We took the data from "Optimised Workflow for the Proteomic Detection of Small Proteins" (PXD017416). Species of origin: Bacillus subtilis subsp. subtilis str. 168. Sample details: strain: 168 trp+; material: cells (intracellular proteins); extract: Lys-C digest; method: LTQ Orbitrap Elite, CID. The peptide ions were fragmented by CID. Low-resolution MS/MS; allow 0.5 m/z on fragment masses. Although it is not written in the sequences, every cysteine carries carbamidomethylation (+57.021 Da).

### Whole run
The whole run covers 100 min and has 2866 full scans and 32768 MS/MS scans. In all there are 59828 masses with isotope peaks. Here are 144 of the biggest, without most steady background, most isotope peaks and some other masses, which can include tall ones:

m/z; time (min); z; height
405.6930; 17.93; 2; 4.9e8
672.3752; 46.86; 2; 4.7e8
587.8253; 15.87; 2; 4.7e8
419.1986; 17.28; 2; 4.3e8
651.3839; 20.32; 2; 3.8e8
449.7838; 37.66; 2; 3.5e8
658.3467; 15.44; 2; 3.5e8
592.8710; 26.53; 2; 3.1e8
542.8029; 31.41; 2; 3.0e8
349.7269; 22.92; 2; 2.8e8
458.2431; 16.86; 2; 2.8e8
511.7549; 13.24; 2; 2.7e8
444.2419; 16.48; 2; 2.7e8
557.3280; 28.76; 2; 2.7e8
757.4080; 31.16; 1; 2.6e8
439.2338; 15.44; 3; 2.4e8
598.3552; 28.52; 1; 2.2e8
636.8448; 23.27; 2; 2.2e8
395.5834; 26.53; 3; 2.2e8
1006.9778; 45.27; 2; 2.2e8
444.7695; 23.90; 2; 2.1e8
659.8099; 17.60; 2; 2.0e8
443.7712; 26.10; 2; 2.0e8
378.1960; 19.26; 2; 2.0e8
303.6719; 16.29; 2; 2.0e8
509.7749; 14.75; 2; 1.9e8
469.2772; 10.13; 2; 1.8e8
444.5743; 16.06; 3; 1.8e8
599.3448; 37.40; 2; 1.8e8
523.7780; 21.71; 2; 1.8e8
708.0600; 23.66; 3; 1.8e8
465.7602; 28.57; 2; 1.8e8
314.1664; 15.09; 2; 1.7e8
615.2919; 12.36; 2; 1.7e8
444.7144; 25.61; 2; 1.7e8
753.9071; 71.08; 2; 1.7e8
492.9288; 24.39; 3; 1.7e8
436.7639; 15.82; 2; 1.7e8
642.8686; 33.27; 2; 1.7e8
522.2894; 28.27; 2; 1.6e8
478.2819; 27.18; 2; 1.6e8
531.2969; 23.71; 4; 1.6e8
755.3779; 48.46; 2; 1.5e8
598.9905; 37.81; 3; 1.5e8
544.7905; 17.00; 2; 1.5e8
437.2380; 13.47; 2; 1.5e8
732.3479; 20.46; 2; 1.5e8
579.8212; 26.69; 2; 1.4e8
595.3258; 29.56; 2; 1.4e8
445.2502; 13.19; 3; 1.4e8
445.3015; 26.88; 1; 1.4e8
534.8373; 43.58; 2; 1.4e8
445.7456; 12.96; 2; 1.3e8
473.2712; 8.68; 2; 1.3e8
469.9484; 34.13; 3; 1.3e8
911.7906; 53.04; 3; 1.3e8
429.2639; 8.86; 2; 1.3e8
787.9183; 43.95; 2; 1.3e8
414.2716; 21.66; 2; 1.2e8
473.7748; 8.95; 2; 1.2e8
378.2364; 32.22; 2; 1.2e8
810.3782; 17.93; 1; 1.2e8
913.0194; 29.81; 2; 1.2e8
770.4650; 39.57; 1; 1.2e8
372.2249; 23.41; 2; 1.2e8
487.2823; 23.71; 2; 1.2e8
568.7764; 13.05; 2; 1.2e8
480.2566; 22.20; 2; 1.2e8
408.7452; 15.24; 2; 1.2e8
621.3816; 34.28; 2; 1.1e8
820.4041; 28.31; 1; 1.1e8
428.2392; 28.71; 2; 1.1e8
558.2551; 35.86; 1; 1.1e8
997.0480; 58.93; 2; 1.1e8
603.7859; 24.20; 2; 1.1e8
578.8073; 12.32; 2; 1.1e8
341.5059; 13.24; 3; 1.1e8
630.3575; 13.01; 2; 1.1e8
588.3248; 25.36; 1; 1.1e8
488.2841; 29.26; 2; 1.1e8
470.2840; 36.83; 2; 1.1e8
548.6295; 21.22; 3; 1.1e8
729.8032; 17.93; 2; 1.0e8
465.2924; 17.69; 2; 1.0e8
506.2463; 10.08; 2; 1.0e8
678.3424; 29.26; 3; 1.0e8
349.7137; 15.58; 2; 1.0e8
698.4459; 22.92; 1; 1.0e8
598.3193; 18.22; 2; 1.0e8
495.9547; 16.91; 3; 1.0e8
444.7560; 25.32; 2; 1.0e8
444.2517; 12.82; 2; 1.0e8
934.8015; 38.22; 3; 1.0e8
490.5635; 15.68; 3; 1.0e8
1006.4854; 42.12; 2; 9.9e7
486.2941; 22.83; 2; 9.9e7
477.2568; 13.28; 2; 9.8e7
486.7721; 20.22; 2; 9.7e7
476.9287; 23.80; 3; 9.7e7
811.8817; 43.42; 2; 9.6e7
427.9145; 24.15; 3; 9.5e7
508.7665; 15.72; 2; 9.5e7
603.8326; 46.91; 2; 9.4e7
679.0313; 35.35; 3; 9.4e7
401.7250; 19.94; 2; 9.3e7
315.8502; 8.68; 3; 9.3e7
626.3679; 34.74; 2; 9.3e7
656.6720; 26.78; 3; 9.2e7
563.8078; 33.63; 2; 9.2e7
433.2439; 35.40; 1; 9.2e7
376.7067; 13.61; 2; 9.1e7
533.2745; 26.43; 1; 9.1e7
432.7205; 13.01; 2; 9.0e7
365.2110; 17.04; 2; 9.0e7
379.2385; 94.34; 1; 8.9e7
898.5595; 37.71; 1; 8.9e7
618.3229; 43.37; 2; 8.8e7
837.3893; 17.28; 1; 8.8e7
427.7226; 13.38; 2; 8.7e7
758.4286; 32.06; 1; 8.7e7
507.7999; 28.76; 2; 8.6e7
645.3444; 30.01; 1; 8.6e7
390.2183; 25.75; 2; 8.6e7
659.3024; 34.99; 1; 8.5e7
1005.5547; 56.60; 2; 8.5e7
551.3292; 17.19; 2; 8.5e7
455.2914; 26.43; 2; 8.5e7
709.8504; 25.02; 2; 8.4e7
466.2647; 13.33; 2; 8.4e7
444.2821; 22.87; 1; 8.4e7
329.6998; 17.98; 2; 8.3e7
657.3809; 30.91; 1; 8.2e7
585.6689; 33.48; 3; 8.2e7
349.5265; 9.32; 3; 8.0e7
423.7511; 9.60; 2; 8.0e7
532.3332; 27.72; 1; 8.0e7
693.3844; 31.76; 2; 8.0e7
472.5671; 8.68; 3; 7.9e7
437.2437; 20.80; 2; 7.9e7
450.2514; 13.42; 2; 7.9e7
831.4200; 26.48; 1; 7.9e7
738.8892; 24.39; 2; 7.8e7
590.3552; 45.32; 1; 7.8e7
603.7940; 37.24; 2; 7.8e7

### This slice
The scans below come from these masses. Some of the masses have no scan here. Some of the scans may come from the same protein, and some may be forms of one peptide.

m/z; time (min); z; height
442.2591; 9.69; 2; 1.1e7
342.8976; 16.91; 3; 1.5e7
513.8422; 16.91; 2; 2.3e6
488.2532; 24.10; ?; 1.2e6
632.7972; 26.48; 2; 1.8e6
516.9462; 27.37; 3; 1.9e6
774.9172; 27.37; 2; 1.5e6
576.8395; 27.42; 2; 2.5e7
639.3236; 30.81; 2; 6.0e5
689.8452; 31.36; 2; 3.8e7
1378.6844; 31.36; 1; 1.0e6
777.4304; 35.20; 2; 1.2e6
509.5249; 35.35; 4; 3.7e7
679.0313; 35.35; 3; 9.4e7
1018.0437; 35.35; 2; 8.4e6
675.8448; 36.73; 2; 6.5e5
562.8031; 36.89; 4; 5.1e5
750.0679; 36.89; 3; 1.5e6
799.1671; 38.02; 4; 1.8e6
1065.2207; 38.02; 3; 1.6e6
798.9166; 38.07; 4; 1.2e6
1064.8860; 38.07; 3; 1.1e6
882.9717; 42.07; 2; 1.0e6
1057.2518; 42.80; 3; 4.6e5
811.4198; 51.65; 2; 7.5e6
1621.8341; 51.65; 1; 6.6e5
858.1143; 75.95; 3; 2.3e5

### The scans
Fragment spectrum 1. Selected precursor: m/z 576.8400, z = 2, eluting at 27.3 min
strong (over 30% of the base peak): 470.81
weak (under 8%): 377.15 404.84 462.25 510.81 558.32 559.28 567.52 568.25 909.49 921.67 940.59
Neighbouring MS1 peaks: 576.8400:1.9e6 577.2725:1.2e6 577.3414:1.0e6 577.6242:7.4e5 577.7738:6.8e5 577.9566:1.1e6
Ion assignments:
- y9, 940.59
- y9++, 470.81
- b9, 921.67
- b10++, 510.81
Putative IDs:
1. LVPGEGRIVVN, likely
From: Small ribosomal subunit protein uS9 (rpsI, P21470), if the peptide is right

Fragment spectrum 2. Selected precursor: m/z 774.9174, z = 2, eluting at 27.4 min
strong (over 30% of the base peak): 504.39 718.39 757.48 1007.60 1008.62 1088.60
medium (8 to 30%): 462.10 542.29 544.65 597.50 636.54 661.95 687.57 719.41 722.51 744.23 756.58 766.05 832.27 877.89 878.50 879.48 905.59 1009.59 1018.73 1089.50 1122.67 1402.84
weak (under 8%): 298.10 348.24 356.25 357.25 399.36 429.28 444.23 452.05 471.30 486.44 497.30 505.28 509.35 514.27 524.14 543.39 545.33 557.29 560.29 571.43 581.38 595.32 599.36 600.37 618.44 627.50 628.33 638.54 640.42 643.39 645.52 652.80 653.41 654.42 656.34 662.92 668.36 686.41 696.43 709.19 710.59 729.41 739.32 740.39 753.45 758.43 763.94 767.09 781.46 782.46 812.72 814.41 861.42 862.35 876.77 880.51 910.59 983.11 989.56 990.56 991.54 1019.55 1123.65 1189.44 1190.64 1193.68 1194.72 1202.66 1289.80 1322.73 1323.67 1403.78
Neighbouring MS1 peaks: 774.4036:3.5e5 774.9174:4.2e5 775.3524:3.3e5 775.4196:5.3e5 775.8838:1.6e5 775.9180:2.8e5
Ion assignments:
- y4, 462.10
- y5, 618.44
- y6, 781.46
- y7, 910.59
- y8, 1007.60
- y8++, 504.39
- y9, 1122.67
- y10, 1193.68
- y10++, 597.50
- y11, 1322.73
- y11++, 661.95
- y12++, 718.39
- b3, 356.25
- b5, 542.29
- b9++, 544.65
- b11, 1289.80
- b12, 1402.84
- y8-H2O, 989.56
- y8-NH3, 990.56
- a4, 399.36
- a5, 514.27
- parent-H2O++, 766.05
- b5 isotope, 543.39
- y8-NH3 isotope, 991.54
- y8 isotope, 1008.62
- y9 isotope, 1123.65
- y10 isotope, 1194.72
- y11 isotope, 1323.67
- b12 isotope, 1403.78
Putative IDs:
1. LLEADPEYRTTLK, near certain
From: Small ribosomal subunit protein uS9 (rpsI, P21470)

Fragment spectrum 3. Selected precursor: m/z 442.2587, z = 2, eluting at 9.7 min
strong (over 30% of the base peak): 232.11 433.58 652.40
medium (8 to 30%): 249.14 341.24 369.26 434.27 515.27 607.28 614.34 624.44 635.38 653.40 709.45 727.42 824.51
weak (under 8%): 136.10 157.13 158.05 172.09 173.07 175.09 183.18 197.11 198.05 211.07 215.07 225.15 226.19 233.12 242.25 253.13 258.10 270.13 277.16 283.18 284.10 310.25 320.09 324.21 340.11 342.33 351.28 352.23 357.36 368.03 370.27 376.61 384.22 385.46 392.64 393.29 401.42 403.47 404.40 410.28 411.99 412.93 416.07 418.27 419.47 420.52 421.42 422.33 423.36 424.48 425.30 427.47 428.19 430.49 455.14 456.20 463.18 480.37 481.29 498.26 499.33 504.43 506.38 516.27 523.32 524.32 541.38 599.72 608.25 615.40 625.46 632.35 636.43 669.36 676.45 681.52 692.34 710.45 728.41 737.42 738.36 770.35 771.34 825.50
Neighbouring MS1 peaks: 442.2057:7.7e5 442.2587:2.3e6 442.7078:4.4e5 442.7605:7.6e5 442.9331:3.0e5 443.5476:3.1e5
Ion assignments:
- y1, 175.09
- y2, 232.11
- y4, 418.27
- y5, 515.27
- y6, 614.34
- y7, 727.42
- b2, 270.13
- b3, 369.26
- b5, 523.32
- b6, 652.40
- b7, 709.45
- y1-H2O, 157.13
- y5-NH3, 498.26
- y5-H2O++, 249.14
- b2-NH3, 253.13
- b3-NH3, 352.23
- b6-NH3, 635.38
- a3, 341.24
- a6, 624.44
- parent-H2O++, 433.58
- b3 isotope, 370.27
- y5-NH3 isotope, 499.33
- y5 isotope, 516.27
- b5 isotope, 524.32
- y6 isotope, 615.40
- b6-NH3 isotope, 636.43
- b6 isotope, 653.40
- y7 isotope, 728.41
Putative IDs:
1. RLVPGEGR, near certain
From: Small ribosomal subunit protein uS9 (rpsI, P21470)

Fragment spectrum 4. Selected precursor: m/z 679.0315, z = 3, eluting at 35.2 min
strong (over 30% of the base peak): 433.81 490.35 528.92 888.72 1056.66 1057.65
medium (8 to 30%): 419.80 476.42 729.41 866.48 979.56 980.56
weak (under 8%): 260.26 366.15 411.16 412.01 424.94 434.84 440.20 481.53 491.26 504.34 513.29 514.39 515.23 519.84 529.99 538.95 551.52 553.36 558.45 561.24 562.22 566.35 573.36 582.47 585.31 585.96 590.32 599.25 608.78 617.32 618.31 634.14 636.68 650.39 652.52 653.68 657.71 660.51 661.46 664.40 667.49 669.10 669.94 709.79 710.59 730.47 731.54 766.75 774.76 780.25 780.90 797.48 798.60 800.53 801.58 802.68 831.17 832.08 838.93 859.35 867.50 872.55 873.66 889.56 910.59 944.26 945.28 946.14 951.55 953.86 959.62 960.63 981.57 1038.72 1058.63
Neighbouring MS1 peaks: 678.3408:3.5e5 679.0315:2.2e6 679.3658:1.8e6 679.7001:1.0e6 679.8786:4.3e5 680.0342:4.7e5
Ion assignments:
- y2, 260.26
- y5, 617.32
- y7, 801.58
- y8, 872.55
- y9, 959.62
- y10, 1056.66
- y10++, 528.92
- y11++, 585.31
- b4, 513.29
- b6, 729.41
- b7, 866.48
- b7++, 433.81
- b8, 979.56
- b8++, 490.35
- b15++, 831.17
- b16++, 888.72
- b17++, 945.28
- y7 isotope, 802.68
- b7 isotope, 867.50
- y8 isotope, 873.66
- y9 isotope, 960.63
- b8 isotope, 980.56
- y10 isotope, 1057.65
Putative IDs:
1. NREISEHIPSAALIEDIK, near certain
From: Small ribosomal subunit protein uS9 (rpsI, P21470)

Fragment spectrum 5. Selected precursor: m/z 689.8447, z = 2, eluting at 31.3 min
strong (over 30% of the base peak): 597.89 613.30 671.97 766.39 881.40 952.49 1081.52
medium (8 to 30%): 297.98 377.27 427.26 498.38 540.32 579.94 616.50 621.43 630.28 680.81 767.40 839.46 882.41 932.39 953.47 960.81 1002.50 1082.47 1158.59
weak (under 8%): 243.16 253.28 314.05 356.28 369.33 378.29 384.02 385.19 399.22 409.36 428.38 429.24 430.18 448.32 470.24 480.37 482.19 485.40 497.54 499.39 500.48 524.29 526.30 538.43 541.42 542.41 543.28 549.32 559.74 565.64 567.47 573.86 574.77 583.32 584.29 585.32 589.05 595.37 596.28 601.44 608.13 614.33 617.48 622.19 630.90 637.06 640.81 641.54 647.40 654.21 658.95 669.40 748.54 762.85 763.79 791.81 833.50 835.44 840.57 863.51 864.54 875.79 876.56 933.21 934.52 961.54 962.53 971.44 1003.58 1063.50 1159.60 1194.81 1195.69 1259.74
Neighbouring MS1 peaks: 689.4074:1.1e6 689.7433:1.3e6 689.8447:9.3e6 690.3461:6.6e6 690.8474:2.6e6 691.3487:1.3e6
Ion assignments:
- y3, 377.27
- y4, 540.32
- y5, 669.40
- y6, 766.39
- y7, 881.40
- y8, 952.49
- y9, 1081.52
- y10++, 597.89
- b4, 427.26
- b5, 498.38
- b6, 613.30
- b8, 839.46
- b9, 1002.50
- b10, 1158.59
- b10++, 579.94
- b11++, 630.28
- y8-H2O, 934.52
- y9-H2O, 1063.50
- b5-H2O, 480.37
- b6-H2O, 595.37
- b11-H2O++, 621.43
- a4, 399.22
- a5, 470.24
- parent-H2O++, 680.81
- y3 isotope, 378.29
- b4 isotope, 428.38
- b5 isotope, 499.39
- b6-H2O isotope, 596.28
- b6 isotope, 614.33
- y6 isotope, 767.40
- b8 isotope, 840.57
- y7 isotope, 882.41
- y8 isotope, 953.47
- b9 isotope, 1003.58
- y9 isotope, 1082.47
- b10 isotope, 1159.60
Putative IDs:
1. ALLEADPEYRTT, near certain
From: Small ribosomal subunit protein uS9 (rpsI, P21470)

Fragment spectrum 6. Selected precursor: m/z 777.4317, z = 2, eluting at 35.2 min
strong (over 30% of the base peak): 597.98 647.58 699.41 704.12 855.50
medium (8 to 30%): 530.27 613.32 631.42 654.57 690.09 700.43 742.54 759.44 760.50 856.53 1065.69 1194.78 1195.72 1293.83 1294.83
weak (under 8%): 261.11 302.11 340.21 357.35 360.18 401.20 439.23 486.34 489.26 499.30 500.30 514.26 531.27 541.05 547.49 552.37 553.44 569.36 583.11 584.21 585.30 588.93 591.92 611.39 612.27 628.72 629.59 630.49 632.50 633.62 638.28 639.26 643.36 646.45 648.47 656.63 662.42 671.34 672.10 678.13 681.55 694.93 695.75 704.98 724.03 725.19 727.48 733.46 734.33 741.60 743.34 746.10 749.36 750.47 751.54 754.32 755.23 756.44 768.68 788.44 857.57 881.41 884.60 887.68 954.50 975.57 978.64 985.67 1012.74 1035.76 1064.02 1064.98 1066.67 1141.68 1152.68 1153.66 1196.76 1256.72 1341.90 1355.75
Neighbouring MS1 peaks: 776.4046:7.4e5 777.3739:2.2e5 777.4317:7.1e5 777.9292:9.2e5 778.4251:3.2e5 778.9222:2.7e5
Ion assignments:
- y2, 261.11
- y4, 489.26
- y6, 699.41
- y8, 884.60
- y9, 985.67
- y10, 1141.68
- b5, 569.36
- b7, 727.48
- b8, 855.50
- b10, 1065.69
- b11, 1194.78
- b11++, 597.98
- b12, 1293.83
- b12++, 647.58
- b13++, 704.12
- b5-NH3, 552.37
- b5-NH3 isotope, 553.44
- y6 isotope, 700.43
- b8 isotope, 856.53
- b10 isotope, 1066.67
- b11 isotope, 1195.72
- b12 isotope, 1294.83
Putative IDs:
1. VLAERTGQPLEVIE, near certain
From: ATP-dependent Clp protease proteolytic subunit (clpP, P80244)

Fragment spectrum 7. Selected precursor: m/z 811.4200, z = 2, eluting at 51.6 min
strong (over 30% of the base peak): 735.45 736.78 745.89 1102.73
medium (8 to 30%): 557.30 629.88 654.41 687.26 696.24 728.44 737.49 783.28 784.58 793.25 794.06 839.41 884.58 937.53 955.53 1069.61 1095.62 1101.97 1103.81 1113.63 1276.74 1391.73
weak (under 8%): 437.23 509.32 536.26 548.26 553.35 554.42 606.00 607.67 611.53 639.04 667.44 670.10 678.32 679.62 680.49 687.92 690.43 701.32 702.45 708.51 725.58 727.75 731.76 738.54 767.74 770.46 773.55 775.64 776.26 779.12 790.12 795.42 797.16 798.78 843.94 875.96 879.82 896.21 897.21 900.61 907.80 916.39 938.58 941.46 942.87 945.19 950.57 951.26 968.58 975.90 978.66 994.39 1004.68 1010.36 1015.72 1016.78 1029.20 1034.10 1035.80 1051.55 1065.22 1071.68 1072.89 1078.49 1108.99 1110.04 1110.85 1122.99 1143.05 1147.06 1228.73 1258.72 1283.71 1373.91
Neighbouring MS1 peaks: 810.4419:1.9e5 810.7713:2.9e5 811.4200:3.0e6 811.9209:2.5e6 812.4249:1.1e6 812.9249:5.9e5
Ion assignments:
- y4, 509.32
- y6, 667.44
- y8, 839.41
- y9, 968.58
- y10, 1069.61
- y12, 1283.71
- b5, 553.35
- b6, 654.41
- b8, 884.58
- b9, 955.53
- b11, 1113.63
- b12, 1276.74
- b13, 1391.73
- y9-H2O, 950.57
- y10-H2O, 1051.55
- b9-H2O, 937.53
- b11-H2O, 1095.62
- b12-H2O, 1258.72
Putative IDs:
1. QPLTLTETAGTYDVL, near certain
From: Small ribosomal subunit protein uS9 (rpsI, P21470)

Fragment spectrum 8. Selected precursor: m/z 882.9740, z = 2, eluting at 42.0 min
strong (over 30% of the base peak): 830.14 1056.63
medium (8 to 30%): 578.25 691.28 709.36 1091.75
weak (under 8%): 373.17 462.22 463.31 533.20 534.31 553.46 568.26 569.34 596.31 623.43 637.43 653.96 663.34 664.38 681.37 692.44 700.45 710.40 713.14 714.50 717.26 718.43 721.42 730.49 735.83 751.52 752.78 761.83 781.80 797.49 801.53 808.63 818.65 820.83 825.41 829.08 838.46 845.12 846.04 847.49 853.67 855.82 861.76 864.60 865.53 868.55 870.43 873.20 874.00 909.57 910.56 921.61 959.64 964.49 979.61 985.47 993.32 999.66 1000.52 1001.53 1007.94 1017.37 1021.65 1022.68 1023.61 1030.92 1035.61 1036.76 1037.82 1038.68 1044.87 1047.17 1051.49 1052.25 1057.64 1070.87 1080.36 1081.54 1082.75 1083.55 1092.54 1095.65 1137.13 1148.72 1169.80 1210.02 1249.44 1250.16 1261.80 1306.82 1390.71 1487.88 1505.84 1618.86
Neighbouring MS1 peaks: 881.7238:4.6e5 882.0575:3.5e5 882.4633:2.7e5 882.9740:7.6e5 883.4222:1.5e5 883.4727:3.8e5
Relative to scan 4, the neutral mass is about 270.14 Da lighter. Recurring here: scan 4's y9 and y10. Shifted by that mass: scan 4's b7 to 596.31 (b5 here), b8 to 709.36 (b6 here).
Ion assignments:
- y9, 959.64
- y10, 1056.63
- y11, 1169.80
- y12, 1306.82
- y12++, 653.96
- y13++, 718.43
- y15++, 818.65
- b5, 596.31
- b6, 709.36
- b11, 1148.72
- b5-H2O, 578.25
- b6-H2O, 691.28
- b14-H2O, 1487.88
- a6, 681.37
- parent-H2O++, 874.00
- b6-H2O isotope, 692.44
- b6 isotope, 710.40
- y10 isotope, 1057.64
Putative IDs:
1. EISEHIPSAALIEDIK, near certain
From: Small ribosomal subunit protein uS9 (rpsI, P21470)

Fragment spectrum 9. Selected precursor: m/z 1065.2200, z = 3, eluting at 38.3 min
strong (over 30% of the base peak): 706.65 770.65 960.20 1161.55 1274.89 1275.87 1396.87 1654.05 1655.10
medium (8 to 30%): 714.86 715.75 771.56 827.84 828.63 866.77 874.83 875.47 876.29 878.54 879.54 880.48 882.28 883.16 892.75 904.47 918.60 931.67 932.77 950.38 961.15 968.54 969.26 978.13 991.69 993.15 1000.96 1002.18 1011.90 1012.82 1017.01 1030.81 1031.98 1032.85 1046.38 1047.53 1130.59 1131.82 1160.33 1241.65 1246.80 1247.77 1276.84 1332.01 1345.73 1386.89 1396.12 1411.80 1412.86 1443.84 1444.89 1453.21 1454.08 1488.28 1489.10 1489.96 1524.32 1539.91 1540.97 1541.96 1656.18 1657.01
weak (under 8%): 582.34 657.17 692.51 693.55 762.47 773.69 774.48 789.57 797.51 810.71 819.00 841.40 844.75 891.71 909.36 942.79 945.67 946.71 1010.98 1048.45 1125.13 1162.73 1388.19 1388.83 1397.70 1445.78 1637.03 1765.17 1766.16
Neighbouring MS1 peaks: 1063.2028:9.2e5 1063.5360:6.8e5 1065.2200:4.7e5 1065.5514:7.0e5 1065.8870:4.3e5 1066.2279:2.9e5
Ion assignments:
- y7, 773.69
- y9, 945.67
- y11, 1130.59
- y14, 1386.89
- y15, 1443.84
- y17, 1654.05
- y17++, 827.84
- y26++, 1345.73
- b8, 931.67
- b9, 1030.81
- b10, 1161.55
- b11, 1274.89
- b12, 1411.80
- b12++, 706.65
- b13, 1540.97
- b16++, 904.47
- b18++, 968.54
- b19++, 1032.85
- b21++, 1125.13
- b26++, 1396.87
- b27++, 1453.21
- b28++, 1489.10
- b28+++, 993.15
- b29++, 1524.32
- y17-NH3, 1637.03
- a11, 1246.80
- y20++ or b29+++, 1017.01
- b10 isotope, 1162.73
- b12 isotope, 1412.86
- y15 isotope, 1444.89
- b13 isotope, 1541.96
- y17 isotope, 1655.10
Putative IDs:
1. RYALPNSEVMIHQ[Deamidated]PLGGAQGQATEIEIAAK, toss-up
2. RYALPNSEVMIHQPLGGAQ[Deamidated]GQATEIEIAAK, long shot
From: ATP-dependent Clp protease proteolytic subunit (clpP, P80244), if the peptide is right

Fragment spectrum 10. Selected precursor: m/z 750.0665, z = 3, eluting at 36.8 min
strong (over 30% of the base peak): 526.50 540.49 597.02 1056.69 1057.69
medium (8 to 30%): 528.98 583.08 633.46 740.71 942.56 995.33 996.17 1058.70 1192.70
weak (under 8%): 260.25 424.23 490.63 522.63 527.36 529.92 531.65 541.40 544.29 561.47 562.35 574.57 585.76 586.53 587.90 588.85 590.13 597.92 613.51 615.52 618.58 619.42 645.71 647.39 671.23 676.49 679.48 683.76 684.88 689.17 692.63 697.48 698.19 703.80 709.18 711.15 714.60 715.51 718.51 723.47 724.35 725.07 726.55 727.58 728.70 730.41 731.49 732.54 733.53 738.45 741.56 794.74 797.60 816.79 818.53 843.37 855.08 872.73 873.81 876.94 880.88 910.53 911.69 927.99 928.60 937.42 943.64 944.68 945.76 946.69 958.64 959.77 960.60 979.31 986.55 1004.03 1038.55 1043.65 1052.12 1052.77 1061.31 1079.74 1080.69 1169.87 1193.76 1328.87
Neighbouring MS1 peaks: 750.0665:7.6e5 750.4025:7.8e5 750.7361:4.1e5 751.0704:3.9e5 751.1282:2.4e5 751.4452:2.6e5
Compared with scan 4, this peptide measures about 213.11 Da heavier. Recurring here: scan 4's y8, y9, y10 and y10++. Shifted by that mass, divided by the ion's charge: scan 4's b4 to 726.55 (b6 here), b6 to 942.56 (b8 here), b7 to 1079.74 (b9 here), b7++ to 540.49 (b9++ here), b8 to 1192.70 (b10 here).
Ion assignments:
- y8, 872.73
- y9, 959.77
- y10, 1056.69
- y10++, 528.98
- y11, 1169.87
- y13++, 718.51
- b5, 613.51
- b6, 726.55
- b8, 942.56
- b9, 1079.74
- b9++, 540.49
- b10, 1192.70
- b10++, 597.02
- b12++, 689.17
- b15++, 816.79
- b18++, 995.33
- b8 isotope, 943.64
- y9 isotope, 960.60
- y10 isotope, 1057.69
- b9 isotope, 1080.69
- b10 isotope, 1193.76
Putative IDs:
1. VNNREISEHIPSAALIEDIK, near certain
From: Small ribosomal subunit protein uS9 (rpsI, P21470)

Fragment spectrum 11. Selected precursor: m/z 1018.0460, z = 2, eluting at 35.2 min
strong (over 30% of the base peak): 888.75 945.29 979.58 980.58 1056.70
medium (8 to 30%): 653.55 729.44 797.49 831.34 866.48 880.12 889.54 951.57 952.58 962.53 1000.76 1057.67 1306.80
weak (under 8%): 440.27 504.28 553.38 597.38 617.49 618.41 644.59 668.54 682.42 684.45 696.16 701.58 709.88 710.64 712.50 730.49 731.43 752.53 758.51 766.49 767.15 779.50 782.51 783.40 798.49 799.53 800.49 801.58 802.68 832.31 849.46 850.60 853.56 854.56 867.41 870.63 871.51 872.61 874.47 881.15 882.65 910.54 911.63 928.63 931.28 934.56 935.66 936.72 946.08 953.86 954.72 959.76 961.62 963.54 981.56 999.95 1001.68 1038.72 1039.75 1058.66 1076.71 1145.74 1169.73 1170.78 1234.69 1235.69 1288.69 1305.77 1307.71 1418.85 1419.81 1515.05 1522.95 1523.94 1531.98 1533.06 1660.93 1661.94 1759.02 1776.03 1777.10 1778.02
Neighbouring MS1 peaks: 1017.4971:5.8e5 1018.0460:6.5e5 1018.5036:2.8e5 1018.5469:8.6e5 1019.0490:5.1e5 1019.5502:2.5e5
Same neutral mass as scan 4, at another charge and at about the same time. Recurring here: scan 4's b15++, b16++, b17++, y5, y7, y8, y9 and y10.
Ion assignments:
- y4, 504.28
- y5, 617.49
- y6, 730.49
- y7, 801.58
- y8, 872.61
- y9, 959.76
- y10, 1056.70
- y11, 1169.73
- y12, 1306.80
- y14, 1522.95
- b6, 729.44
- b7, 866.48
- b8, 979.58
- b9, 1076.71
- b11, 1234.69
- b12, 1305.77
- b12++, 653.55
- b14, 1531.98
- b15, 1660.93
- b15++, 831.34
- b16, 1776.03
- b16++, 888.75
- b17++, 945.29
- y10-H2O, 1038.72
- b7-NH3, 849.46
- b8-NH3, 962.53
- b16-NH3, 1759.02
- a8, 951.57
- y5 isotope, 618.41
- y6 isotope, 731.43
- y7 isotope, 802.68
- b7 isotope, 867.41
- b8-NH3 isotope, 963.54
- b8 isotope, 980.58
- y10-H2O isotope, 1039.75
- y10 isotope, 1057.67
- y11 isotope, 1170.78
- b11 isotope, 1235.69
- y12 isotope, 1307.71
- y14 isotope, 1523.94
- b14 isotope, 1533.06
- b15 isotope, 1661.94
- b16 isotope, 1777.10
Putative IDs:
1. NREISEHIPSAALIEDIK, near certain
From: Small ribosomal subunit protein uS9 (rpsI, P21470)

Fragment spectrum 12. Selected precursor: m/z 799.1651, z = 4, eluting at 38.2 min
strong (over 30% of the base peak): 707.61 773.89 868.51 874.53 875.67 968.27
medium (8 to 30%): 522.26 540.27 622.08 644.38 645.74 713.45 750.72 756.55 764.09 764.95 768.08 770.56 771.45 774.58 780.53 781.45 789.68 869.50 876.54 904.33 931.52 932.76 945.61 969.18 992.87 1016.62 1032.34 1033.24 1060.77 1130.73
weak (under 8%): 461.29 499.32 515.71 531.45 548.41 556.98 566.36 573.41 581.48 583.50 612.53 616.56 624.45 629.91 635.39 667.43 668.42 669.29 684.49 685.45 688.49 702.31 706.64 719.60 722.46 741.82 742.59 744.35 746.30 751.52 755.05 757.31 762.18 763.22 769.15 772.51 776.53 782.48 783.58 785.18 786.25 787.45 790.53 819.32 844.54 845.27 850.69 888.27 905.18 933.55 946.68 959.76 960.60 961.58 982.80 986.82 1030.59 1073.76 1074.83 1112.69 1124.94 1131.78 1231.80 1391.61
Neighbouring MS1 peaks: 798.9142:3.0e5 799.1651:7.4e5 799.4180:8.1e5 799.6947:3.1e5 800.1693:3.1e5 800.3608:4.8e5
Ion assignments:
- y5, 531.45
- y6, 644.38
- y8, 874.53
- y9, 945.61
- y11, 1130.73
- b8, 931.52
- b9, 1030.59
- b15++, 875.67
- b16++, 904.33
- b18++, 968.27
- b21+++, 750.72
- y7-NH3, 756.55
- y11-H2O, 1112.69
- y15-H2O++, 713.45
- y9 isotope, 946.68
- y11 isotope, 1131.78
Putative IDs:
1. RYALPNSEVMIHQ[Deamidated]PLGGAQGQATEIEIAAK, toss-up
2. RYALPNSEVMIHQPLGGAQGQATEIEIAAK as its M+1 isotope, toss-up
From: ATP-dependent Clp protease proteolytic subunit (clpP, P80244)

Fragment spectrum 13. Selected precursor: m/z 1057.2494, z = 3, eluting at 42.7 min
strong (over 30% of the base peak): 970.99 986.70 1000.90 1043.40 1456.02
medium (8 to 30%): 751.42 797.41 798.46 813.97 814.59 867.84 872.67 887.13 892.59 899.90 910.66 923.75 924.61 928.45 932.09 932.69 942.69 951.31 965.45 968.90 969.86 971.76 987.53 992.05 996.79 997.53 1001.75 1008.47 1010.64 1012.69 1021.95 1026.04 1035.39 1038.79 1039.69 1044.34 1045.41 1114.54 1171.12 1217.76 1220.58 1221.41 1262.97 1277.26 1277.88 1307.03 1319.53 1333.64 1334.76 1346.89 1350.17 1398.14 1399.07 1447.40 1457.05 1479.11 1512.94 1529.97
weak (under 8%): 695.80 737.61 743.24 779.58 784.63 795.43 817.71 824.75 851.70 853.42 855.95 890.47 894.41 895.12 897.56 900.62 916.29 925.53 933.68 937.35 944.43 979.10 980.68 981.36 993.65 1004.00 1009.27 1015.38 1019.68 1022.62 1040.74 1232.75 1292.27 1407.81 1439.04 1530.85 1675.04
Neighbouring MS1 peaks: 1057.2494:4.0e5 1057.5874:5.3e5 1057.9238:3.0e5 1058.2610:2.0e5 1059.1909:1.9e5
Ion assignments:
- y8, 872.67
- y27+++, 986.70
- b15++, 824.75
- b18++, 1000.90
- b23++, 1220.58
- b24++, 1277.26
- b25++, 1333.64
- b26++, 1398.14
- b27++, 1456.02
- b27+++, 970.99
- b12-NH3, 1232.75
- b17++ or b26+++, 932.69
Putative IDs:
1. LVPGEGRIVVNN[Deamidated]REISEHIPSAALIEDIK, long shot
2. LVPGEGRIVVN[Deamidated]NREISEHIPSAALIEDIK, long shot
From: Small ribosomal subunit protein uS9 (rpsI, P21470), if the peptide is right

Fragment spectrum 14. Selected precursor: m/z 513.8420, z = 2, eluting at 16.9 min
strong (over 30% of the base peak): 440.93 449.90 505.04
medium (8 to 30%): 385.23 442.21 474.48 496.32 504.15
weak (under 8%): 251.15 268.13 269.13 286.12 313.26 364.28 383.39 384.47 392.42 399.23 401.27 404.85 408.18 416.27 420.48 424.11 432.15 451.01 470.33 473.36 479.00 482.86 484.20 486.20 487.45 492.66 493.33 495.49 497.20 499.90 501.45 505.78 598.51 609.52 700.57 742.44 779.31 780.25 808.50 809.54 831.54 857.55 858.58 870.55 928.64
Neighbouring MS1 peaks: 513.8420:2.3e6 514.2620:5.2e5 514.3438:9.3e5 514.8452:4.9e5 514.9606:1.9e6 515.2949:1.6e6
Ion assignments:
- b3, 383.39
- b4, 496.32
- b7++, 440.93
- parent-H2O++, 505.04
- b3 isotope, 384.47
- b4 isotope, 497.20
Putative IDs:
1. RILLLRDK, very likely
From: ATP-dependent Clp protease proteolytic subunit (clpP, P80244)

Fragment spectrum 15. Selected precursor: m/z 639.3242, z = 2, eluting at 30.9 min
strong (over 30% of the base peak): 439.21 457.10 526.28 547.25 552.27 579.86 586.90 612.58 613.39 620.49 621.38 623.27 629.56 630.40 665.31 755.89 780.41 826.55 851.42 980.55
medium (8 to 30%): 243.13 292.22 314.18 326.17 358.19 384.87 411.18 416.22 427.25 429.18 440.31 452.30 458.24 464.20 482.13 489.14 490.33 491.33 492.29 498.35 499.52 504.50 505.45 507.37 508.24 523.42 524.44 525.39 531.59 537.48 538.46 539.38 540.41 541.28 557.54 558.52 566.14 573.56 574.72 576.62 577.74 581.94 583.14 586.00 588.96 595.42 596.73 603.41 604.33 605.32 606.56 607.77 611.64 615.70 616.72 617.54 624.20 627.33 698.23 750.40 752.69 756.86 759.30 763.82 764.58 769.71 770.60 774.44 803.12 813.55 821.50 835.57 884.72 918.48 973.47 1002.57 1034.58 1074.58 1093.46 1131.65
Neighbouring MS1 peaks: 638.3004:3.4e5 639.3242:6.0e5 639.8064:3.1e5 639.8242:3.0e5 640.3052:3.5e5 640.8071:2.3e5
Against scan 5, this peptide measures about 101.04 Da lighter. Shared peaks include scan 5's b4, b5, b6, b9 and b10++. Shifted by that mass: scan 5's y4 to 439.21 (y3 here), y6 to 665.31 (y5 here), y7 to 780.41 (y6 here), y8 to 851.42 (y7 here), y9 to 980.55 (y8 here).
Ion assignments:
- y3, 439.21
- y5, 665.31
- y6, 780.41
- y7, 851.42
- y8, 980.55
- y9, 1093.46
- y9++, 547.25
- b4, 427.25
- b5, 498.35
- b6, 613.39
- b9, 1002.57
- b10++, 579.86
- y3 isotope, 440.31
- b5 isotope, 499.52
Putative IDs:
1. ALLEADPEYRT, near certain
From: Small ribosomal subunit protein uS9 (rpsI, P21470)

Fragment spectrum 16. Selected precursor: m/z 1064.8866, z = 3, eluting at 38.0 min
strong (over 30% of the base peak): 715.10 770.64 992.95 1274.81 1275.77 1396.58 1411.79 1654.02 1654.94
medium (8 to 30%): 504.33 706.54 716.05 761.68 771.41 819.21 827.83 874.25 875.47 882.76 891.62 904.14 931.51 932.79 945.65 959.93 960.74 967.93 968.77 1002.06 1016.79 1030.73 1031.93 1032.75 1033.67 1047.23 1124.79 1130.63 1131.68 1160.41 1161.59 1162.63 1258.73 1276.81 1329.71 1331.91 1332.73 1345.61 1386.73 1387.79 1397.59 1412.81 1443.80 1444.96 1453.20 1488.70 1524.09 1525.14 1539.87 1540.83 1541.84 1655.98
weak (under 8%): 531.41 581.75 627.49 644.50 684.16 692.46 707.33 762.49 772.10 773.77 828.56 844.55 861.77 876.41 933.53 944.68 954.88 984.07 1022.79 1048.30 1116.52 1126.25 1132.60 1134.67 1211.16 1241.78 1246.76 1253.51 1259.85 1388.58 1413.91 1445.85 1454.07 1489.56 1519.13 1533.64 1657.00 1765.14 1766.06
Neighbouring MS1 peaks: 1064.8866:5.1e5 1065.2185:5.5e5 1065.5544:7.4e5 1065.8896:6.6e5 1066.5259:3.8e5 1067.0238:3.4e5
Ion assignments:
- y5, 531.41
- y6, 644.50
- y9, 945.65
- y11, 1130.63
- y12, 1258.73
- y13, 1329.71
- y14, 1386.73
- y15, 1443.80
- y17, 1654.02
- y17++, 827.83
- y18++, 891.62
- y20++, 1016.79
- y26++, 1345.61
- y29++, 1519.13
- b4, 504.33
- b8, 931.51
- b9, 1030.73
- b10, 1161.59
- b11, 1274.81
- b12, 1411.79
- b12++, 706.54
- b13, 1539.87
- b13++, 770.64
- b15++, 875.47
- b16++, 904.14
- b17++, 932.79
- b18++, 967.93
- b21++, 1124.79
- b22++, 1160.41
- b25++, 1331.91
- b26++, 1396.58
- b27++, 1453.20
- b28++, 1488.70
- b28+++, 992.95
- b29++, 1524.09
- y6-NH3, 627.49
- y12-NH3, 1241.78
- a11, 1246.76
- b14++ or y17-NH3++, 819.21
- b10 isotope, 1162.63
- y12 isotope, 1259.85
- y14 isotope, 1387.79
- b12 isotope, 1412.81
- y15 isotope, 1444.96
- b13 isotope, 1540.83
- y17 isotope, 1654.94
Putative IDs:
1. RYALPNSEVMIHQPLGGAQGQATEIEIAAK, near certain
From: ATP-dependent Clp protease proteolytic subunit (clpP, P80244)

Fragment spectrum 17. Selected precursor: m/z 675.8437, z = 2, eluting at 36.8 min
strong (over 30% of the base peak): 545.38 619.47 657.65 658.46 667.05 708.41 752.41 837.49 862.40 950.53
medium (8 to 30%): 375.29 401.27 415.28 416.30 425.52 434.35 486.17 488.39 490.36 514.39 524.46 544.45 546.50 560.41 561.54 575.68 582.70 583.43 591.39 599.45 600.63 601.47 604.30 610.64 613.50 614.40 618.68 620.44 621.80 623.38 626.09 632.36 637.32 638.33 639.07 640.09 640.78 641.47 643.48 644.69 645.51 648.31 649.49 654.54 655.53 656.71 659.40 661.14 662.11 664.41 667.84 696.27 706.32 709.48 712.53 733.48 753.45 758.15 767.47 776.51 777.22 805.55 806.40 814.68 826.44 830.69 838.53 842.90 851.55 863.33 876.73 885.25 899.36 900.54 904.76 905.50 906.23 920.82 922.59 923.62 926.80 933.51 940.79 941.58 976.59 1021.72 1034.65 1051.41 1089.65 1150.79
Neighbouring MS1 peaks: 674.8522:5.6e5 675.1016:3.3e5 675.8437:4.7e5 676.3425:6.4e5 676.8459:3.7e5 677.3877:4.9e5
Ion assignments:
- y3, 375.29
- y4, 488.39
- y5, 545.38
- y6, 708.41
- y7, 837.49
- y8, 950.53
- b4, 401.27
- b5, 514.39
- b7, 806.40
- b9, 976.59
- b10, 1089.65
- parent-H2O++, 667.05
- y6 isotope, 709.48
- y7 isotope, 838.53
Putative IDs:
1. AEEALEYGLIDK, near certain
From: ATP-dependent Clp protease proteolytic subunit (clpP, P80244)

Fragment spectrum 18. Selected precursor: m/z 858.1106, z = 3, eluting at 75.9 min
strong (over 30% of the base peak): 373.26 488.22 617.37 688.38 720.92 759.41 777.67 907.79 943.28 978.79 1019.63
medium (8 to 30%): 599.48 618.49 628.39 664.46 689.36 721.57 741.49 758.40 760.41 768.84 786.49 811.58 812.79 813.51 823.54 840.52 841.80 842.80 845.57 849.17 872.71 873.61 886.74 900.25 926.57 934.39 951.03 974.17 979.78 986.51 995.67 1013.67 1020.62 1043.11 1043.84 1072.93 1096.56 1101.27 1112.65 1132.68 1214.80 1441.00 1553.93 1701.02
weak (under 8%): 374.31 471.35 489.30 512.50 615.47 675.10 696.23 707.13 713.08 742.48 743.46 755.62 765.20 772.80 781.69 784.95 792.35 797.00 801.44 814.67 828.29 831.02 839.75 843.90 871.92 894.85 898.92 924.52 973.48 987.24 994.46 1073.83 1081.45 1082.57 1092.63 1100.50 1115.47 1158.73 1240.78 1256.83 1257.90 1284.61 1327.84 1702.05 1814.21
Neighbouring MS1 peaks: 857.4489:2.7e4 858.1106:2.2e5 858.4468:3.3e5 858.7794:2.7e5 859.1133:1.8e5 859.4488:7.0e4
Ion assignments:
- y3, 373.26
- y4, 488.22
- y5, 617.37
- y6, 688.38
- y7, 759.41
- y9, 1019.63
- y10, 1132.68
- b6, 628.39
- b8, 813.51
- b11, 1112.65
- b13, 1327.84
- b13++, 664.46
- b14++, 720.92
- b15, 1553.93
- b15++, 777.67
- b16, 1701.02
- b17++, 907.79
- b18++, 943.28
- b19++, 978.79
- b20++, 1043.11
- y4-NH3, 471.35
- y7-H2O, 741.49
- b10 or y19-H2O++, 1013.67
- y3 isotope, 374.31
- y4 isotope, 489.30
- y5 isotope, 618.49
- y6 isotope, 689.36
- y7 isotope, 760.41
- b8 isotope, 814.67
- y9 isotope, 1020.62
- b16 isotope, 1702.05
Putative IDs:
1. AIDDNVANSIVSQLLFLAAEDPEK, near certain
From: ATP-dependent Clp protease proteolytic subunit (clpP, P80244)

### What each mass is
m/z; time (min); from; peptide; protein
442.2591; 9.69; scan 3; RLVPGEGR; rpsI
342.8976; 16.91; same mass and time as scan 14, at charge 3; RILLLRDK; clpP
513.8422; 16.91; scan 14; RILLLRDK; clpP
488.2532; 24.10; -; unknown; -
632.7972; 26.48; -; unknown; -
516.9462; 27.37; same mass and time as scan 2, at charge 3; LLEADPEYRTTLK; rpsI
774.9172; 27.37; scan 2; LLEADPEYRTTLK; rpsI
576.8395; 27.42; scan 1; LVPGEGRIVVN (uncertain); rpsI, if the peptide is right
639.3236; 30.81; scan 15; ALLEADPEYRT; rpsI
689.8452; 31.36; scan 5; ALLEADPEYRTT; rpsI
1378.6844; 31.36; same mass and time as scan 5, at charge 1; ALLEADPEYRTT; rpsI
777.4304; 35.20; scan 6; VLAERTGQPLEVIE; clpP
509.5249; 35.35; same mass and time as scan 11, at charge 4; NREISEHIPSAALIEDIK; rpsI
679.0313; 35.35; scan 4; NREISEHIPSAALIEDIK; rpsI
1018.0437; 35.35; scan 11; NREISEHIPSAALIEDIK; rpsI
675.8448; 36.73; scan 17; AEEALEYGLIDK; clpP
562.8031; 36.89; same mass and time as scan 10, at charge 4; VNNREISEHIPSAALIEDIK; rpsI
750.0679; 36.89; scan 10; VNNREISEHIPSAALIEDIK; rpsI
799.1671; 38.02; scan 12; RYALPNSEVMIHQ[Deamidated]PLGGAQGQATEIEIAAK (uncertain); clpP
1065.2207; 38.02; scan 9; RYALPNSEVMIHQ[Deamidated]PLGGAQGQATEIEIAAK (uncertain); clpP, if the peptide is right
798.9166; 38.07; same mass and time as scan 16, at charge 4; RYALPNSEVMIHQPLGGAQGQATEIEIAAK; clpP
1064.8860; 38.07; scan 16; RYALPNSEVMIHQPLGGAQGQATEIEIAAK; clpP
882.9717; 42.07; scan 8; EISEHIPSAALIEDIK; rpsI
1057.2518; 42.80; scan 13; LVPGEGRIVVNN[Deamidated]REISEHIPSAALIEDIK (only a guess); rpsI, if the peptide is right
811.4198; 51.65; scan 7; QPLTLTETAGTYDVL; rpsI
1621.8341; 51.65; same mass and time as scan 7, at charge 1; QPLTLTETAGTYDVL; rpsI
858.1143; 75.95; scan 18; AIDDNVANSIVSQLLFLAAEDPEK; clpP

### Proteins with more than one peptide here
- Scans 2, 3, 4, 5, 7, 8, 10, 11 and 15: 8 peptides of Small ribosomal subunit protein uS9 (rpsI, P21470). These scans cover residues 20-27, 30-64 and 86-99 of its 130 residues. Scans 1 and 13 may belong here too.
- Scans 6, 12, 14, 16, 17 and 18: 5 peptides of ATP-dependent Clp protease proteolytic subunit (clpP, P80244). These scans cover residues 35-58, 112-149, 153-166 and 177-188 of its 197 residues. Scan 9 may belong here too.